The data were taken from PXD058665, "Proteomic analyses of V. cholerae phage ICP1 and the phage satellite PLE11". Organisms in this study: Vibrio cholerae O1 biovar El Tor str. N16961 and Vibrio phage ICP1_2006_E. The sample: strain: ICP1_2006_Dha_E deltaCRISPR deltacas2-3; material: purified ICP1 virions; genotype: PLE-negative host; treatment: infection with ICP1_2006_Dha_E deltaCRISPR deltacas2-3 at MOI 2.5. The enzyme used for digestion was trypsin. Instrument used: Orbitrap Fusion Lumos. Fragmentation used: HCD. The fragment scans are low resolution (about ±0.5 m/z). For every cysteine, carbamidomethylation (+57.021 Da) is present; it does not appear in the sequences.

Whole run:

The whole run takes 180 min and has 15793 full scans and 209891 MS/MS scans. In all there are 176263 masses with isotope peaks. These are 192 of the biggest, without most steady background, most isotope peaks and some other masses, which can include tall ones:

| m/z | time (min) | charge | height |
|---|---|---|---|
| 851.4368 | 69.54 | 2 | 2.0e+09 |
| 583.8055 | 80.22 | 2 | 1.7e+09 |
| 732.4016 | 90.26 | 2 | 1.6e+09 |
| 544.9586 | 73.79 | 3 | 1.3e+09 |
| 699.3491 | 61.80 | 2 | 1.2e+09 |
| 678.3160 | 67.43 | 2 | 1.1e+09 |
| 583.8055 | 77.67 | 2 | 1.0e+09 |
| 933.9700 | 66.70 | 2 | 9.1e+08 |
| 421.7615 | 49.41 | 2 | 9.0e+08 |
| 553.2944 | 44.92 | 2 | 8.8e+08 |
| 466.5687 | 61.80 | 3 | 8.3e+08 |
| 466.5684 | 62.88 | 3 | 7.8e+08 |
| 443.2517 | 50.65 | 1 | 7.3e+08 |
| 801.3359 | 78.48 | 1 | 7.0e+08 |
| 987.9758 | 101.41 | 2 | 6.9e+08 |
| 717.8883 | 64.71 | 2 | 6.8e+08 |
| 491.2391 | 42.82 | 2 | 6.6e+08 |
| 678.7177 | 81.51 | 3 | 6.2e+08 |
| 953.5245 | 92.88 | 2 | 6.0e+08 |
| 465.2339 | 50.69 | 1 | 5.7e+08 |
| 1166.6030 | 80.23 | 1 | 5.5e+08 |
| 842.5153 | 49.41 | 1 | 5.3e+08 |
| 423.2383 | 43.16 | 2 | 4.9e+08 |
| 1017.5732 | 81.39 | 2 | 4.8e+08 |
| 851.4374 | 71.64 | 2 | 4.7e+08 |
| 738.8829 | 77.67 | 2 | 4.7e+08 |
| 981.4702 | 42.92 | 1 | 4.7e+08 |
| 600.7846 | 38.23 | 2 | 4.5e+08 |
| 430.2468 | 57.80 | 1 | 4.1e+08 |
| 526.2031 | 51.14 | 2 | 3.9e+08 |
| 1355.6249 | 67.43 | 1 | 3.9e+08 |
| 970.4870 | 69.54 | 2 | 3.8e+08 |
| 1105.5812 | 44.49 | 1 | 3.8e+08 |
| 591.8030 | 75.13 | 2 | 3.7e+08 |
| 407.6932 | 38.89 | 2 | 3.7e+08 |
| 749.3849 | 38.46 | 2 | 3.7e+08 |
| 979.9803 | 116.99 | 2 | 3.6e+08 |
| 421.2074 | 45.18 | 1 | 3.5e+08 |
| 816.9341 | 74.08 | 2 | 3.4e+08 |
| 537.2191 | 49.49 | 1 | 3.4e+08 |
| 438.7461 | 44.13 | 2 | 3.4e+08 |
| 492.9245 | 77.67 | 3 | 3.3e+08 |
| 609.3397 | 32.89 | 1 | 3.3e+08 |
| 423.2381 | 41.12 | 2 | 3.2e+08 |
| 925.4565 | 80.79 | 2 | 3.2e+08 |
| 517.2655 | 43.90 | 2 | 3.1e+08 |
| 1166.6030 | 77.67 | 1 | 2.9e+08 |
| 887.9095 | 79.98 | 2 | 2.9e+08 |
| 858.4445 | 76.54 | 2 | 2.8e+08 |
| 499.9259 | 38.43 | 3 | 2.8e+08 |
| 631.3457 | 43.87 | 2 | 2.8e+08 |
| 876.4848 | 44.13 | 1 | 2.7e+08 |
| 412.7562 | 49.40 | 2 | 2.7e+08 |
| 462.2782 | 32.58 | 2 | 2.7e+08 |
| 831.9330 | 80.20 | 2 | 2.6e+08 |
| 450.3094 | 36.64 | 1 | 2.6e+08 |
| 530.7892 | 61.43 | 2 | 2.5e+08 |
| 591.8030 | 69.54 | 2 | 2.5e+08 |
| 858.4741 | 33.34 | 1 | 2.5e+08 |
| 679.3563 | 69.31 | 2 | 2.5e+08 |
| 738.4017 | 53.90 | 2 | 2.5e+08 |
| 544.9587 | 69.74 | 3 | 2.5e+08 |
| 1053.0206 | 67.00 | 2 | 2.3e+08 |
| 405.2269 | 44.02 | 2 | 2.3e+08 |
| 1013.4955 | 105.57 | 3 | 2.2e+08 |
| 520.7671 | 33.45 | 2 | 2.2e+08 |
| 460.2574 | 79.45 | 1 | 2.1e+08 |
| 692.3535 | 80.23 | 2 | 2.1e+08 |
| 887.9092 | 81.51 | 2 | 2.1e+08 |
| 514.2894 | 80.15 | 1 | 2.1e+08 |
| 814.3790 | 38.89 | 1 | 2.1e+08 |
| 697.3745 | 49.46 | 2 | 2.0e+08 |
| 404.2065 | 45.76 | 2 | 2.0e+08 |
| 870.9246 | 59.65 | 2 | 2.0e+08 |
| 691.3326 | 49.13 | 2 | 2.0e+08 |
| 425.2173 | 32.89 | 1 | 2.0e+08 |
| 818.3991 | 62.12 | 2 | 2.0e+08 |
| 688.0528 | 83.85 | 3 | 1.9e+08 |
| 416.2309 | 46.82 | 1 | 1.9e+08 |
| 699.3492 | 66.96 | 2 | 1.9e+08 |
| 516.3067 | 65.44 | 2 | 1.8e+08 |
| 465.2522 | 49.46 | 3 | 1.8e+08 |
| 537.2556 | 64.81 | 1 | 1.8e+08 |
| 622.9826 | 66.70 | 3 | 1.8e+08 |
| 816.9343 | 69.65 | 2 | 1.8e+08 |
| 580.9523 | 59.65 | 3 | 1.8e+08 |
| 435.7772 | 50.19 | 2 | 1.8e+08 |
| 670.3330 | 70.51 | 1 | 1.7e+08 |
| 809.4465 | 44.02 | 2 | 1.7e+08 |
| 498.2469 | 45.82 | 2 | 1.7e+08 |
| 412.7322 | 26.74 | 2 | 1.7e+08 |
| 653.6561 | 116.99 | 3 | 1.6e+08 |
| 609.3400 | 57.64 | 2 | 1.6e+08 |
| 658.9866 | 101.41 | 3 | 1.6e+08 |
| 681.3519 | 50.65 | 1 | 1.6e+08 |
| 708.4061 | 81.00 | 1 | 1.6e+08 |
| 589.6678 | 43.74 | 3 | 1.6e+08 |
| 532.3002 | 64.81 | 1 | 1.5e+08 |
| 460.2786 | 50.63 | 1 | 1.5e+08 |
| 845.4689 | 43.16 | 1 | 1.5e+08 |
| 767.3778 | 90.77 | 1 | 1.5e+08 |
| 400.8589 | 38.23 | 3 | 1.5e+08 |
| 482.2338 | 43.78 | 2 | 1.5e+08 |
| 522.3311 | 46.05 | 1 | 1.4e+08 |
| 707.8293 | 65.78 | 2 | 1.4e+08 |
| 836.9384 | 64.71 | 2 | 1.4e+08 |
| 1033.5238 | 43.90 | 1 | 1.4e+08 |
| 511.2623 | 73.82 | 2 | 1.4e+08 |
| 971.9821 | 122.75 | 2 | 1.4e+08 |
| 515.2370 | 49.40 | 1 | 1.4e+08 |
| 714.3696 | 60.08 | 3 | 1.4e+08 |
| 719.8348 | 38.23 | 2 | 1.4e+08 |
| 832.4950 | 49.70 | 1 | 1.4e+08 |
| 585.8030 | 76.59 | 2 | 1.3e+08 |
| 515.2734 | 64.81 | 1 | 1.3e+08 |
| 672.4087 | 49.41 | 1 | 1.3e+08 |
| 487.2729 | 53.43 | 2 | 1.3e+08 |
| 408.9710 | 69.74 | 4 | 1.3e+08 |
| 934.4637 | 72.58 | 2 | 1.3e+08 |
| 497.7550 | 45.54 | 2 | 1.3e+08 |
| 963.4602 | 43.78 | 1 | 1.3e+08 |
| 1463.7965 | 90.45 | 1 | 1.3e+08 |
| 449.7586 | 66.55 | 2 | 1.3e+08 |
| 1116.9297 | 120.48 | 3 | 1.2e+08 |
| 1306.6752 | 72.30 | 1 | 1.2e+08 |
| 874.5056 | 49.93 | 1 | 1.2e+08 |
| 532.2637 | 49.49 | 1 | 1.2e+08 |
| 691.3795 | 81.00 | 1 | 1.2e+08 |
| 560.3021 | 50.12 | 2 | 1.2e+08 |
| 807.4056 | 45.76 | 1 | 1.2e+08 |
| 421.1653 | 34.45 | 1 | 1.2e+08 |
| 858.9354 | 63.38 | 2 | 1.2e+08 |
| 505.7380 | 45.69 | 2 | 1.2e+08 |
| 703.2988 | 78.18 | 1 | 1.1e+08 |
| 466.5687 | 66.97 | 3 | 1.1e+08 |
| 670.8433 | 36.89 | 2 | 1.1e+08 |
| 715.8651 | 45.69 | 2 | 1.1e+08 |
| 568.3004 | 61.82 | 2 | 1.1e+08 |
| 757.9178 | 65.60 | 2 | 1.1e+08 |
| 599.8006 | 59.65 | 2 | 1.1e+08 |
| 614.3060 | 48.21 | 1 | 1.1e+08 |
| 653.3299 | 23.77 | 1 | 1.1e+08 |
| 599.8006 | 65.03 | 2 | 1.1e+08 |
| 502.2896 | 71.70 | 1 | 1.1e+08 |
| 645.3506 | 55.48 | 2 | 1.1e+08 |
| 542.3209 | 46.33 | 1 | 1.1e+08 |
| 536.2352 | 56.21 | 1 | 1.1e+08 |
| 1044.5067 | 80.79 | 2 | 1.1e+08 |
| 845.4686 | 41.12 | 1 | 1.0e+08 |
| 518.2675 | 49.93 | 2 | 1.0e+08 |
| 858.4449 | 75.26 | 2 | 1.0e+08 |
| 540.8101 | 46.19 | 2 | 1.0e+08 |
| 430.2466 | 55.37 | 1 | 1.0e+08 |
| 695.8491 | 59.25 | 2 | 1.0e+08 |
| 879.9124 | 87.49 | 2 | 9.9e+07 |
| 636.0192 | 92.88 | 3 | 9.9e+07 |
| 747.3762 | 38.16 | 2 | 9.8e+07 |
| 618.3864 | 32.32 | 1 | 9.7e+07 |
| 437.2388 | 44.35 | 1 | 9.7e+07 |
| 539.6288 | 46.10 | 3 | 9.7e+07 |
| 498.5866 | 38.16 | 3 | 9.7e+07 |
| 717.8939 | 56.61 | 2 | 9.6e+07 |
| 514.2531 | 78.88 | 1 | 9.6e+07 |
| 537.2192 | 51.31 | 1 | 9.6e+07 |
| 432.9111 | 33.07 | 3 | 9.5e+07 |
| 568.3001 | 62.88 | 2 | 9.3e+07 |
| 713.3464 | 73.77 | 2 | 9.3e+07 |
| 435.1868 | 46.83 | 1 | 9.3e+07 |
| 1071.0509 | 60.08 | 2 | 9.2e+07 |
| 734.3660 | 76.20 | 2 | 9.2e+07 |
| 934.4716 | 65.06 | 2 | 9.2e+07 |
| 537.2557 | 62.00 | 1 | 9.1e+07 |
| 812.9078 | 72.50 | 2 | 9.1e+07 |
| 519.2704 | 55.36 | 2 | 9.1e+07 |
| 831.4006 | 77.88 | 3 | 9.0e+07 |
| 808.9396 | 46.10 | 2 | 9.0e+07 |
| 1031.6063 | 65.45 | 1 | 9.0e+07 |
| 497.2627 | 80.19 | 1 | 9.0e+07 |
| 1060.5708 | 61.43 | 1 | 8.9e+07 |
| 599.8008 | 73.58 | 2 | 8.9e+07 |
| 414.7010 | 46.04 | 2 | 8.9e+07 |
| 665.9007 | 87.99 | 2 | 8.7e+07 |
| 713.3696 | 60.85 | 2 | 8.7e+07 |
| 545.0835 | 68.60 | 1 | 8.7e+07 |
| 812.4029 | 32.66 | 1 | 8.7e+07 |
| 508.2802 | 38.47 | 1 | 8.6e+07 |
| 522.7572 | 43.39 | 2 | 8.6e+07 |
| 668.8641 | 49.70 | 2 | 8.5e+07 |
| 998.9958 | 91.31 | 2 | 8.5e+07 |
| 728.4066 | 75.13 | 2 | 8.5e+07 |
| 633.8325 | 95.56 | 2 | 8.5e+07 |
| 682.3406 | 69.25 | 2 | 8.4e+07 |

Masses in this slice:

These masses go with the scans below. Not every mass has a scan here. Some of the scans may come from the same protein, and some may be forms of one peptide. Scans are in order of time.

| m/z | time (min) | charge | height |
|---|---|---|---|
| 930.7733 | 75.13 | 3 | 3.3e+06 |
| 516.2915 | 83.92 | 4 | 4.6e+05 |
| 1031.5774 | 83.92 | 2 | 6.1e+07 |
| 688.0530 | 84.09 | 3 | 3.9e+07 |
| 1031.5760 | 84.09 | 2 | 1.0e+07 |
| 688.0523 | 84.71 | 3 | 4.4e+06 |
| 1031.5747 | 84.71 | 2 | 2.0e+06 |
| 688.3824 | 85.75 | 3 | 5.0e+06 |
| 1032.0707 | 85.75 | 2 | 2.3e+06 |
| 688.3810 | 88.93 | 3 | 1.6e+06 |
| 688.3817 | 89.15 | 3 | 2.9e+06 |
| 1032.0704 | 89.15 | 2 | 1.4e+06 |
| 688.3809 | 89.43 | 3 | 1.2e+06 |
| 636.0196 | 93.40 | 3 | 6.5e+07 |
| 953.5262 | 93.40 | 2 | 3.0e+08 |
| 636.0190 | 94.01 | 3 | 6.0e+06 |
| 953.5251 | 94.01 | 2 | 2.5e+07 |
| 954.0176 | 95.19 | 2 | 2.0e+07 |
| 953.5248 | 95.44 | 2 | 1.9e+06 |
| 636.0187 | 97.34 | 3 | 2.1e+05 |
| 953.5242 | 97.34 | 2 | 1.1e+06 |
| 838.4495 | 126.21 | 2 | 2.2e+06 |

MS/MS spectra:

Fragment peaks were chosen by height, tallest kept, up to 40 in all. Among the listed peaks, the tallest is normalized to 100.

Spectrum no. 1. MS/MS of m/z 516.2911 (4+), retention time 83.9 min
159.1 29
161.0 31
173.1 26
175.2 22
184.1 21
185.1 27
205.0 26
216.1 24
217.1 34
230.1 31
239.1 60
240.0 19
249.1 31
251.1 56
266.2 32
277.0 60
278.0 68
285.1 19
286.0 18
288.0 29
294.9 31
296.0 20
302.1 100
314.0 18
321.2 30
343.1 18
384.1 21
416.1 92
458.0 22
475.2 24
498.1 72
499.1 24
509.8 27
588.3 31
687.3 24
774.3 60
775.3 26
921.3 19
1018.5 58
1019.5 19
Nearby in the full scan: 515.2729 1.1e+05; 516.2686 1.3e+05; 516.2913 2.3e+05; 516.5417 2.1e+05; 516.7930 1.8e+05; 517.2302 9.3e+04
Candidate: TGAINTTTAVNPFSVLATKR
Estimated confidence: very high, 99%
Identified fragments:
b2 159.1
y1 175.2
b3 230.1
y2-H2O 285.1
y5++ 294.9
b4 343.1
y4 475.2
y9++ 509.8
y5 588.3
y6 687.3
y7 774.3
y7 M+1 775.3
y8 921.3
y9 1018.5
y9 M+1 1019.5

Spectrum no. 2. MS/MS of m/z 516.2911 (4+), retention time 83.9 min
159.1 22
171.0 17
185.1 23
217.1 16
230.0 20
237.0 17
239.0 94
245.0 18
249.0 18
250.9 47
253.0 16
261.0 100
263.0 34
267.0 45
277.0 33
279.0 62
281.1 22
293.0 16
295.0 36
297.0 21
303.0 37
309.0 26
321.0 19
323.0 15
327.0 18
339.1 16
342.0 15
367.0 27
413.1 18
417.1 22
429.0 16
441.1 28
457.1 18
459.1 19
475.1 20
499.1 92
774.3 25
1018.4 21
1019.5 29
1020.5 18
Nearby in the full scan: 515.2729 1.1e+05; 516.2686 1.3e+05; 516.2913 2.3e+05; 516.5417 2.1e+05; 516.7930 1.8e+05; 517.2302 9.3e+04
Same precursor as scan 1 and at about the same time. The peaks in common include that scan's b3, y4, y7 and y9.
Candidate: TGAINTTTAVNPFSVLATKR
Estimated confidence: high, 90%
Identified fragments:
b3 230.0
y2 303.0
b5 457.1
y4 475.1
y7 774.3
y9 1018.4

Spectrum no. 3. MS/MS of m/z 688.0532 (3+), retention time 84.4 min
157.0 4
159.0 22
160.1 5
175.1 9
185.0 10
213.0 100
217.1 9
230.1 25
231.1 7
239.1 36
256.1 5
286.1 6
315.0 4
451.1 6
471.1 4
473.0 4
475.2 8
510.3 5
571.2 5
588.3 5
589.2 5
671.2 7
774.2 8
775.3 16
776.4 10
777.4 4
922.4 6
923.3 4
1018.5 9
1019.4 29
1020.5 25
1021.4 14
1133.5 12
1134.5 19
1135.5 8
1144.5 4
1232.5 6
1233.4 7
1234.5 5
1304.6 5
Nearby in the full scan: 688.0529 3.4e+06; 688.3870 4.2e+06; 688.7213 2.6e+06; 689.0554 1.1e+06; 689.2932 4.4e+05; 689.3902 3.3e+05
Same neutral mass as scan 1, in a different charge state and at about the same time. The peaks in common include that scan's b2, b3, y1, y4, y5, y7 and y9.
Candidate: TGAINTTTAVNPFSVLATKR
Estimated confidence: high, 90%
Identified fragments:
y1-H2O 157.0
b2 159.0
y1 175.1
b3-NH3 213.0
b3 230.1
y2-NH3 286.1
a4 315.0
y4 475.2
y5 588.3
y7 774.2
y9 1018.5

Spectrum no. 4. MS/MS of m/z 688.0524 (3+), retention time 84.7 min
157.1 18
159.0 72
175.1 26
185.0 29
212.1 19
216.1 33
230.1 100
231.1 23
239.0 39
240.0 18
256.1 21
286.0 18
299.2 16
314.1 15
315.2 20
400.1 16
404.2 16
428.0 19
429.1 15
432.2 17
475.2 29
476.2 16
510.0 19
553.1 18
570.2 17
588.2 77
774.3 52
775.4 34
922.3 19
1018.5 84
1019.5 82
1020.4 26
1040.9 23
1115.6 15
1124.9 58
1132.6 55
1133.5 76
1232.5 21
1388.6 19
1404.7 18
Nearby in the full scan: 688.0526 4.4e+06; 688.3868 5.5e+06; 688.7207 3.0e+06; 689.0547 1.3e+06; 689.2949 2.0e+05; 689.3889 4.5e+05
The same neutral mass as scan 1, at another charge. Shared peaks include scan 1's b2, b3, y1, y4, y5, y7, y9 and y9++.
Candidate: TGAINTTTAVNPFSVLATKR
Estimated confidence: high, 90%
Identified fragments:
y1-H2O 157.1
b2 159.0
y1 175.1
b3-H2O 212.1
b3 230.1
y2-NH3 286.0
a4 315.2
y3 404.2
y4 475.2
y9++ 510.0
y5-H2O 570.2
y5 588.2
y7 774.3
y9 1018.5
y10 1132.6

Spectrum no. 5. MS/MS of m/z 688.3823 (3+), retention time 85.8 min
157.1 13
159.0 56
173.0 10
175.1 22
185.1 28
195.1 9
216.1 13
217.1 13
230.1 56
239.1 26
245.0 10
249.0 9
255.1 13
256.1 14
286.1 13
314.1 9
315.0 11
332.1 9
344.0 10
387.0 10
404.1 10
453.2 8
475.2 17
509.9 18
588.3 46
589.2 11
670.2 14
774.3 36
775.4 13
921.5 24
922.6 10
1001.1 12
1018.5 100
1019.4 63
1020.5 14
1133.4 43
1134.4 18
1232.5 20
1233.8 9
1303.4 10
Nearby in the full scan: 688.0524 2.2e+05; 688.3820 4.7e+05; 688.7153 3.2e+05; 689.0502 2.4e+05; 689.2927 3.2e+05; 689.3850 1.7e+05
Relative to scan 3, the neutral mass is about 0.99 Da heavier. Shared peaks include scan 3's b2, b3, y1, y4, y5, y7 and y9.
Candidate: TGAINTTTAVN[Deamidated]PFSVLATKR
Estimated confidence: high, 95%
Identified fragments:
y1-H2O 157.1
b2 159.0
y1 175.1
b3 230.1
y2-NH3 286.1
a4 315.0
y6++ 344.0
y3-NH3 387.0
y3 404.1
y4 475.2
y9++ 509.9
y5 588.3
y5 M+1 589.2
y7 774.3
y7 M+1 775.4
y8 921.5
y8 M+1 922.6
y9 1018.5
y9 M+1 1019.4
y10 1133.4
y10 M+1 1134.4
y11 1232.5
y12 1303.4

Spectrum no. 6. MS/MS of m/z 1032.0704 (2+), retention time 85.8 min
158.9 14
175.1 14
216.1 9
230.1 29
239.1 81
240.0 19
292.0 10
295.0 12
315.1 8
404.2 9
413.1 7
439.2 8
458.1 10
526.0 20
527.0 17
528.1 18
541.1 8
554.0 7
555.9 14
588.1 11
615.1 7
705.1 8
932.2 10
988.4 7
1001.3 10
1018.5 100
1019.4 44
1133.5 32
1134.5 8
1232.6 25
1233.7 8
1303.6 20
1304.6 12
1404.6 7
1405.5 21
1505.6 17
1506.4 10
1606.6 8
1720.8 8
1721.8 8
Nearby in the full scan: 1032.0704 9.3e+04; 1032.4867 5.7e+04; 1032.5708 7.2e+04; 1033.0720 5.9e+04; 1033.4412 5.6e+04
Same neutral mass as scan 5, at another charge and at about the same time. Shared peaks include scan 5's b3, y1, y3, y5, y9, y10, y11 and y12.
Candidate: TGAINTTTAVN[Deamidated]PFSVLATKR
Estimated confidence: high, 95%
Identified fragments:
b2 158.9
y1 175.1
b3 230.1
a4 315.1
y3 404.2
b5-H2O 439.2
y4-NH3 458.1
b6-NH3 541.1
y5 588.1
y9-NH3 1001.3
y9 1018.5
y9 M+1 1019.4
y10 1133.5
y10 M+1 1134.5
y11 1232.6
y11 M+1 1233.7
y12 1303.6
y12 M+1 1304.6
y13 1404.6
y14 1505.6
y14 M+1 1506.4
y15 1606.6
y16 1720.8
y16 M+1 1721.8

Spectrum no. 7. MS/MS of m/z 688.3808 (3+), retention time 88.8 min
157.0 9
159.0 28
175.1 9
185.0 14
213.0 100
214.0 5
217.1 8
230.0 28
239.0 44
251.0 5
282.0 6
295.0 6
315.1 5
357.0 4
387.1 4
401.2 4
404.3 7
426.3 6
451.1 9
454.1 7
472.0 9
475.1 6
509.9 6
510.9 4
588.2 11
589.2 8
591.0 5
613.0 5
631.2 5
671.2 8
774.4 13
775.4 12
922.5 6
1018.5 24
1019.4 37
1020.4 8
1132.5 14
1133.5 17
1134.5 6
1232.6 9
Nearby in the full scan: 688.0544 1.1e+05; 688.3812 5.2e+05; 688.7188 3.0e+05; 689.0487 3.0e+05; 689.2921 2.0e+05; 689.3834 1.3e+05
Candidate: TGAINTTTAVN[Deamidated]PFSVLATKR
Estimated confidence: very low, 25%
Lower-ranked matches: TGAIN[Deamidated]TTTAVNPFSVLATKR [very low, 10%]
These differ only in where the modification sits.
Identified fragments for the first candidate:
y1-H2O 157.0
b2 159.0
y1 175.1
b3-NH3 213.0
b3 230.0
a4 315.1
y3-NH3 387.1
y3 404.3
y4 475.1
y9++ 509.9
y5 588.2
a7 631.2
y7 774.4
y9 1018.5
y10 1133.5
y10 M+1 1134.5
y11 1232.6

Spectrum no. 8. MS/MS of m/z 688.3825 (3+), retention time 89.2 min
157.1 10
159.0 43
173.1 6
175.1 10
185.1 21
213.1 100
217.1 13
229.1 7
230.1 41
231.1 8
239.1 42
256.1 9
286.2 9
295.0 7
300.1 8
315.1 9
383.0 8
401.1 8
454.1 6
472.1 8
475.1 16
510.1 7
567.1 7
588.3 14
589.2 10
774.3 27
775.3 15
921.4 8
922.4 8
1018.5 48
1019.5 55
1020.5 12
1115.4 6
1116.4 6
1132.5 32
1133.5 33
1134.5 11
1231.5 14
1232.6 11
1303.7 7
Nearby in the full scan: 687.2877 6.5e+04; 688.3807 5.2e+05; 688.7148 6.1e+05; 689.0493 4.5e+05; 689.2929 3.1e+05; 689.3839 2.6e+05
The same neutral mass as scan 6, in a different charge state, but 3 min later. Recurring here: scan 6's b2, b3, y1, y5, y9, y10 and y12.
Candidate: TGAINTTTAVN[Deamidated]PFSVLATKR
Estimated confidence: low, 55%
Lower-ranked matches: TGAIN[Deamidated]TTTAVNPFSVLATKR [very low, 35%]
These differ only in where the modification sits.
Identified fragments for the first candidate:
y1-H2O 157.1
b2 159.0
y1 175.1
b3 230.1
y2-NH3 286.2
a4 315.1
y4 475.1
y10++ 567.1
y5 588.3
y7 774.3
y7 M+1 775.3
y8 921.4
y9 1018.5
y10-H2O 1115.4
y10-NH3 1116.4
y10 1133.5
y10 M+1 1134.5
y12 1303.7

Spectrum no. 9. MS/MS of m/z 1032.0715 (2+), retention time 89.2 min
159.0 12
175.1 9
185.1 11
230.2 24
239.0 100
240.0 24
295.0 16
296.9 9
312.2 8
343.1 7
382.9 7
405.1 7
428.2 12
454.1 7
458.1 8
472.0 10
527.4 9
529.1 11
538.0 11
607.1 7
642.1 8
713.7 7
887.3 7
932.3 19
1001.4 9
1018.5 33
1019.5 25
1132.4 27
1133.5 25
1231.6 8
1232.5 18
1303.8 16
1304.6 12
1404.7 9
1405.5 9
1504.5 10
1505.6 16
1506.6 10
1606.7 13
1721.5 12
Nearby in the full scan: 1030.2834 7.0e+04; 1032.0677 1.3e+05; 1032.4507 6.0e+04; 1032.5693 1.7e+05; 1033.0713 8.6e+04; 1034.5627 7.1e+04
The same precursor as scan 6, but 3 min later. Recurring here: that scan's b3, y1, y9, y11, y12, y13, y14 and y15.
Candidate: TGAINTTTAVN[Deamidated]PFSVLATKR
Estimated confidence: moderate, 70%
Identified fragments:
b2 159.0
y1 175.1
b3 230.2
b4 343.1
y4-NH3 458.1
b7-NH3 642.1
y9-NH3 1001.4
y9 1018.5
y9 M+1 1019.5
y11 1232.5
y12 1303.8
y12 M+1 1304.6
y13 1404.7
y13 M+1 1405.5
y14 1505.6
y14 M+1 1506.6
y15 1606.7

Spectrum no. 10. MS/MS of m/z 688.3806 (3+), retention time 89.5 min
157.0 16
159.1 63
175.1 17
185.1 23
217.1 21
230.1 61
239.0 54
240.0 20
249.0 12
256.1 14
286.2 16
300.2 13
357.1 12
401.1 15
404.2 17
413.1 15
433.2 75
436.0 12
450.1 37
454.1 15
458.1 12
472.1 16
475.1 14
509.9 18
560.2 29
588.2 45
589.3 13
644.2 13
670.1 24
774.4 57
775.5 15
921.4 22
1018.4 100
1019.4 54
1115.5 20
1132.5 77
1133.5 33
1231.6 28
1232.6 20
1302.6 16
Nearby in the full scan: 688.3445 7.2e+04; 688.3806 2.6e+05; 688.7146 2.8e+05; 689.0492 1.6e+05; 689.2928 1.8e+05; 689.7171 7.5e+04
Same precursor as scan 5, but 4 min later. A modification may sit on another residue here, which would move the fragments between the two sites. Recurring here: that scan's y1, y3, y4, y5, y7, y8, y9 and y9++.
Candidate: TGAIN[Deamidated]TTTAVNPFSVLATKR
Estimated confidence: high, 85%
Lower-ranked matches: TGAINTTTAVN[Deamidated]PFSVLATKR [very low, 5%]
These differ only in where the modification sits.
Identified fragments for the first candidate:
y1-H2O 157.0
b2 159.1
y1 175.1
b3 230.1
y3 404.2
b5 458.1
y4 475.1
y9++ 509.9
y5 588.2
y5 M+1 589.3
y7 774.4
y7 M+1 775.5
y8 921.4
y9 1018.4
y9 M+1 1019.4
y10-NH3 1115.5
y10 1132.5
y10 M+1 1133.5
y11 1231.6
y11 M+1 1232.6
y12 1302.6

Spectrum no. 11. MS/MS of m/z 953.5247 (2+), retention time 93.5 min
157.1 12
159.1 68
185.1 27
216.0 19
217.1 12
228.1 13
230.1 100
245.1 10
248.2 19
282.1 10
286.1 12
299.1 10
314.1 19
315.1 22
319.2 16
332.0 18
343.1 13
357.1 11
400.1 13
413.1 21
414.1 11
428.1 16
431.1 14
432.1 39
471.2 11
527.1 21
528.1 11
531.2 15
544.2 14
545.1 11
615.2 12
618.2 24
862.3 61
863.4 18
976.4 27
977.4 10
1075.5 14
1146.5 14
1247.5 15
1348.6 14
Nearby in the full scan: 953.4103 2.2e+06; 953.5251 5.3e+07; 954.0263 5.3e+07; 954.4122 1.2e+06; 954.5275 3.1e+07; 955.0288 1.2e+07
Against scan 1, the neutral mass is about 156.10 Da lighter. Shared peaks include that scan's b2, b3 and b4. Shifted by that mass: that scan's y4 to 319.2 (y3 here), y5 to 432.1 (y4 here), y6 to 531.2 (y5 here), y7 to 618.2 (y6 here), y9 to 862.3 (y8 here).
Candidate: TGAINTTTAVNPFSVLATK
Estimated confidence: very high, 99%
Identified fragments:
b2 159.1
b3 230.1
y2 248.2
a4 315.1
y3 319.2
b4 343.1
y4 432.1
y5 531.2
y6 618.2
y8 862.3
y8 M+1 863.4
y9 976.4
y9 M+1 977.4
y10 1075.5
y11 1146.5
y12 1247.5
y13 1348.6

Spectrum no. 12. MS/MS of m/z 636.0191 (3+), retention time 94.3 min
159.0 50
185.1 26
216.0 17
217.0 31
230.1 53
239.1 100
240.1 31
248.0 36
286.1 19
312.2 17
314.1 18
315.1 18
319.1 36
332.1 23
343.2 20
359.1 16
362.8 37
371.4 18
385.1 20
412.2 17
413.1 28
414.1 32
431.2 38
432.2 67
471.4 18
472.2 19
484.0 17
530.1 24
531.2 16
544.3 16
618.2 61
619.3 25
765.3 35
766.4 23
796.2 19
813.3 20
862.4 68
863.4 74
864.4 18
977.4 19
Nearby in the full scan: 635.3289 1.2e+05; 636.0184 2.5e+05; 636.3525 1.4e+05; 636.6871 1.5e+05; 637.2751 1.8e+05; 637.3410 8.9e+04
The same neutral mass as scan 11, in a different charge state. The peaks in common include that scan's b2, b3, b4, y2, y3, y4, y6 and y8.
Candidate: TGAINTTTAVNPFSVLATK
Estimated confidence: very high, 99%
Identified fragments:
b2 159.0
b3 230.1
y2 248.0
y3 319.1
b4 343.2
y4 432.2
y6 618.2
y6 M+1 619.3
y7 765.3
y7 M+1 766.4
b9-H2O 813.3
y8 862.4

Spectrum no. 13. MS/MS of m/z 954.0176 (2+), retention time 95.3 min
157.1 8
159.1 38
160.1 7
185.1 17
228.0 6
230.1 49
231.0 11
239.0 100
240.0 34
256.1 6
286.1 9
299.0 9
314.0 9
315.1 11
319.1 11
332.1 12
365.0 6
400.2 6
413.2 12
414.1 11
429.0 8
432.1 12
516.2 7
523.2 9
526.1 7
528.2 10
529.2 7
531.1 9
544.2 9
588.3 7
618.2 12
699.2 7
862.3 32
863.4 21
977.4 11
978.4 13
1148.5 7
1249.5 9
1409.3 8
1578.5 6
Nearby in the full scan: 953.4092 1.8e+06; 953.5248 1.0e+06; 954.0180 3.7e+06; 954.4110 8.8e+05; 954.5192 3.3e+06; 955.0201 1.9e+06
Compared with scan 12, this peptide measures about 0.99 Da heavier. Recurring here: scan 12's b2, b3, y3, y4, y6 and y8.
Candidate: TGAINTTTAVN[Deamidated]PFSVLATK
Estimated confidence: low, 60%
Lower-ranked matches: TGAIN[Deamidated]TTTAVNPFSVLATK [very low, 25%]
These differ only in where the modification sits.
Identified fragments for the first candidate:
b2 159.1
b3 230.1
a4 315.1
y3 319.1
a5 429.0
y4 432.1
y5 531.1
y6 618.2
y8 862.3
y8 M+1 863.4
y9 977.4

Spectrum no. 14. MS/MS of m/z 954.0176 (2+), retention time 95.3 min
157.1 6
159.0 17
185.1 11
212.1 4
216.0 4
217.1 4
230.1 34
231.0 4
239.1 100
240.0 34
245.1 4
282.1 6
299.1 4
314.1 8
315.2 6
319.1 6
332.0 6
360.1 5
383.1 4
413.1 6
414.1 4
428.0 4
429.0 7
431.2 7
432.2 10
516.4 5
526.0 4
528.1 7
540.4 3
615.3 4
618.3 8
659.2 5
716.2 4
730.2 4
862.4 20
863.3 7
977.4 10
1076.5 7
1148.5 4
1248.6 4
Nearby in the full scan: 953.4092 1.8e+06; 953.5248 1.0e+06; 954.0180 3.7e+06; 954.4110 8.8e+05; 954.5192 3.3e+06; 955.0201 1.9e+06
Relative to scan 12, this peptide measures about 0.99 Da heavier. The peaks in common include that scan's b2, b3, y3, y4, y6 and y8.
Candidate: TGAINTTTAVN[Deamidated]PFSVLATK
Estimated confidence: very high, 98%
Identified fragments:
b2 159.0
b3-H2O 212.1
b3 230.1
y3 319.1
y4 432.2
y6 618.3
b7 659.2
y8 862.4
y8 M+1 863.3
y9 977.4
y10 1076.5
y12 1248.6

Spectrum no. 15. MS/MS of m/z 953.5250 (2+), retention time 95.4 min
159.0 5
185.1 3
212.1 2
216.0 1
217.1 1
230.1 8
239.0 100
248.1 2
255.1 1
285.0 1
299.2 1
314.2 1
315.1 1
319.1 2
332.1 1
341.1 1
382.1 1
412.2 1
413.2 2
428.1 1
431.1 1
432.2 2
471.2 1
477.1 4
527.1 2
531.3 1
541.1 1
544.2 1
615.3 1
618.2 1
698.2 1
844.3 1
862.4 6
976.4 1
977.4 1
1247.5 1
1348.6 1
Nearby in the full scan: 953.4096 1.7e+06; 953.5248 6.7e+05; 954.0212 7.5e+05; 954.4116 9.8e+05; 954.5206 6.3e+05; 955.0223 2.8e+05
The same neutral mass as scan 12, in a different charge state. Recurring here: scan 12's b2, y3, y4 and y8.
Candidate: TGAINTTTAVNPFSVLATK
Estimated confidence: very high, 99%
Identified fragments:
b2 159.0
y3 319.1
y4 432.2
y8 862.4

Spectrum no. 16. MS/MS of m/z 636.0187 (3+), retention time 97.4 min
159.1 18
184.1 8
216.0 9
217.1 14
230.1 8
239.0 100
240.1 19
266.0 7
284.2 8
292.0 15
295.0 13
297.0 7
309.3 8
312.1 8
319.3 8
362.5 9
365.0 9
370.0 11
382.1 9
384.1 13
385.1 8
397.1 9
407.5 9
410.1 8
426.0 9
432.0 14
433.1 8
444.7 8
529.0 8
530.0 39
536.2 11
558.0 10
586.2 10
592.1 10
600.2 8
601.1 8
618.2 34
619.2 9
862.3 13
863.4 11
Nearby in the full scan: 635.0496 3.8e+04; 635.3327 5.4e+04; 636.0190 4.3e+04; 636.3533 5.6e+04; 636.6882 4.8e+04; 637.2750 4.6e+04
Same neutral mass as scan 11, at another charge, but 4 min later. Shared peaks include scan 11's b2, y4, y6 and y8.
Candidate: TGAINTTTAVNPFSVLATK
Estimated confidence: high, 90%
Identified fragments:
b2 159.1
b3 or y2-H2O 230.1
y5++ 266.0
y4 432.0
y10-H2O++ 529.0
b6 558.0
y6-H2O 600.2
y6 618.2
y6 M+1 619.2
y8 862.3

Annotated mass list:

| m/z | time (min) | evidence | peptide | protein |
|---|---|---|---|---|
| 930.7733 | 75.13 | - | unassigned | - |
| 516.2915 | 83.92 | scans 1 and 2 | TGAINTTTAVNPFSVLATKR | ORF122 |
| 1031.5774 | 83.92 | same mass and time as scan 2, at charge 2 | TGAINTTTAVNPFSVLATKR | ORF122 |
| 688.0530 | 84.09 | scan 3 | TGAINTTTAVNPFSVLATKR | ORF122 |
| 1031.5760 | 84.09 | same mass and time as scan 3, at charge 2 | TGAINTTTAVNPFSVLATKR | ORF122 |
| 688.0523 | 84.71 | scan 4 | TGAINTTTAVNPFSVLATKR | ORF122 |
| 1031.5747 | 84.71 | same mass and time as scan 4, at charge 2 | TGAINTTTAVNPFSVLATKR | ORF122 |
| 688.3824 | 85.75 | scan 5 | TGAINTTTAVN[Deamidated]PFSVLATKR | ORF122 |
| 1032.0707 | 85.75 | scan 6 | TGAINTTTAVN[Deamidated]PFSVLATKR | ORF122 |
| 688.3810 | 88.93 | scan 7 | TGAINTTTAVN[Deamidated]PFSVLATKR (only a guess) | ORF122, if the peptide is right |
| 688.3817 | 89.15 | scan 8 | TGAINTTTAVN[Deamidated]PFSVLATKR (site uncertain) | ORF122 |
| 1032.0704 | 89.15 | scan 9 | TGAINTTTAVN[Deamidated]PFSVLATKR (uncertain) | ORF122, if the peptide is right |
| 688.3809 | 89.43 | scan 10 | TGAIN[Deamidated]TTTAVNPFSVLATKR (site uncertain) | ORF122 |
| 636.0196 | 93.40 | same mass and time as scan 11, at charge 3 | TGAINTTTAVNPFSVLATK | ORF122 |
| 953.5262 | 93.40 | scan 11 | TGAINTTTAVNPFSVLATK | ORF122 |
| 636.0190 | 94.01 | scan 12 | TGAINTTTAVNPFSVLATK | ORF122 |
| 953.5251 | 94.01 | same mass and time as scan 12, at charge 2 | TGAINTTTAVNPFSVLATK | ORF122 |
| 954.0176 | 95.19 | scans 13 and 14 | TGAINTTTAVN[Deamidated]PFSVLATK | ORF122 |
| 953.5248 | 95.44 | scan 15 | TGAINTTTAVNPFSVLATK | ORF122 |
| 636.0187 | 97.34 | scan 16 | TGAINTTTAVNPFSVLATK | ORF122 |
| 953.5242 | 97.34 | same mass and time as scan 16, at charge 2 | TGAINTTTAVNPFSVLATK | ORF122 |
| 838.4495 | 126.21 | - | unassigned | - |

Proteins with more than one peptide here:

- Scans 1, 2, 3, 4, 5, 6, 8, 10, 11, 12, 13, 14, 15 and 16: 2 peptides of Putative major head protein (ORF122, F1D1E5, Vibrio phage ICP1). These scans cover residues 169-188 of its 339 residues. Scans 7 and 9 may belong here too.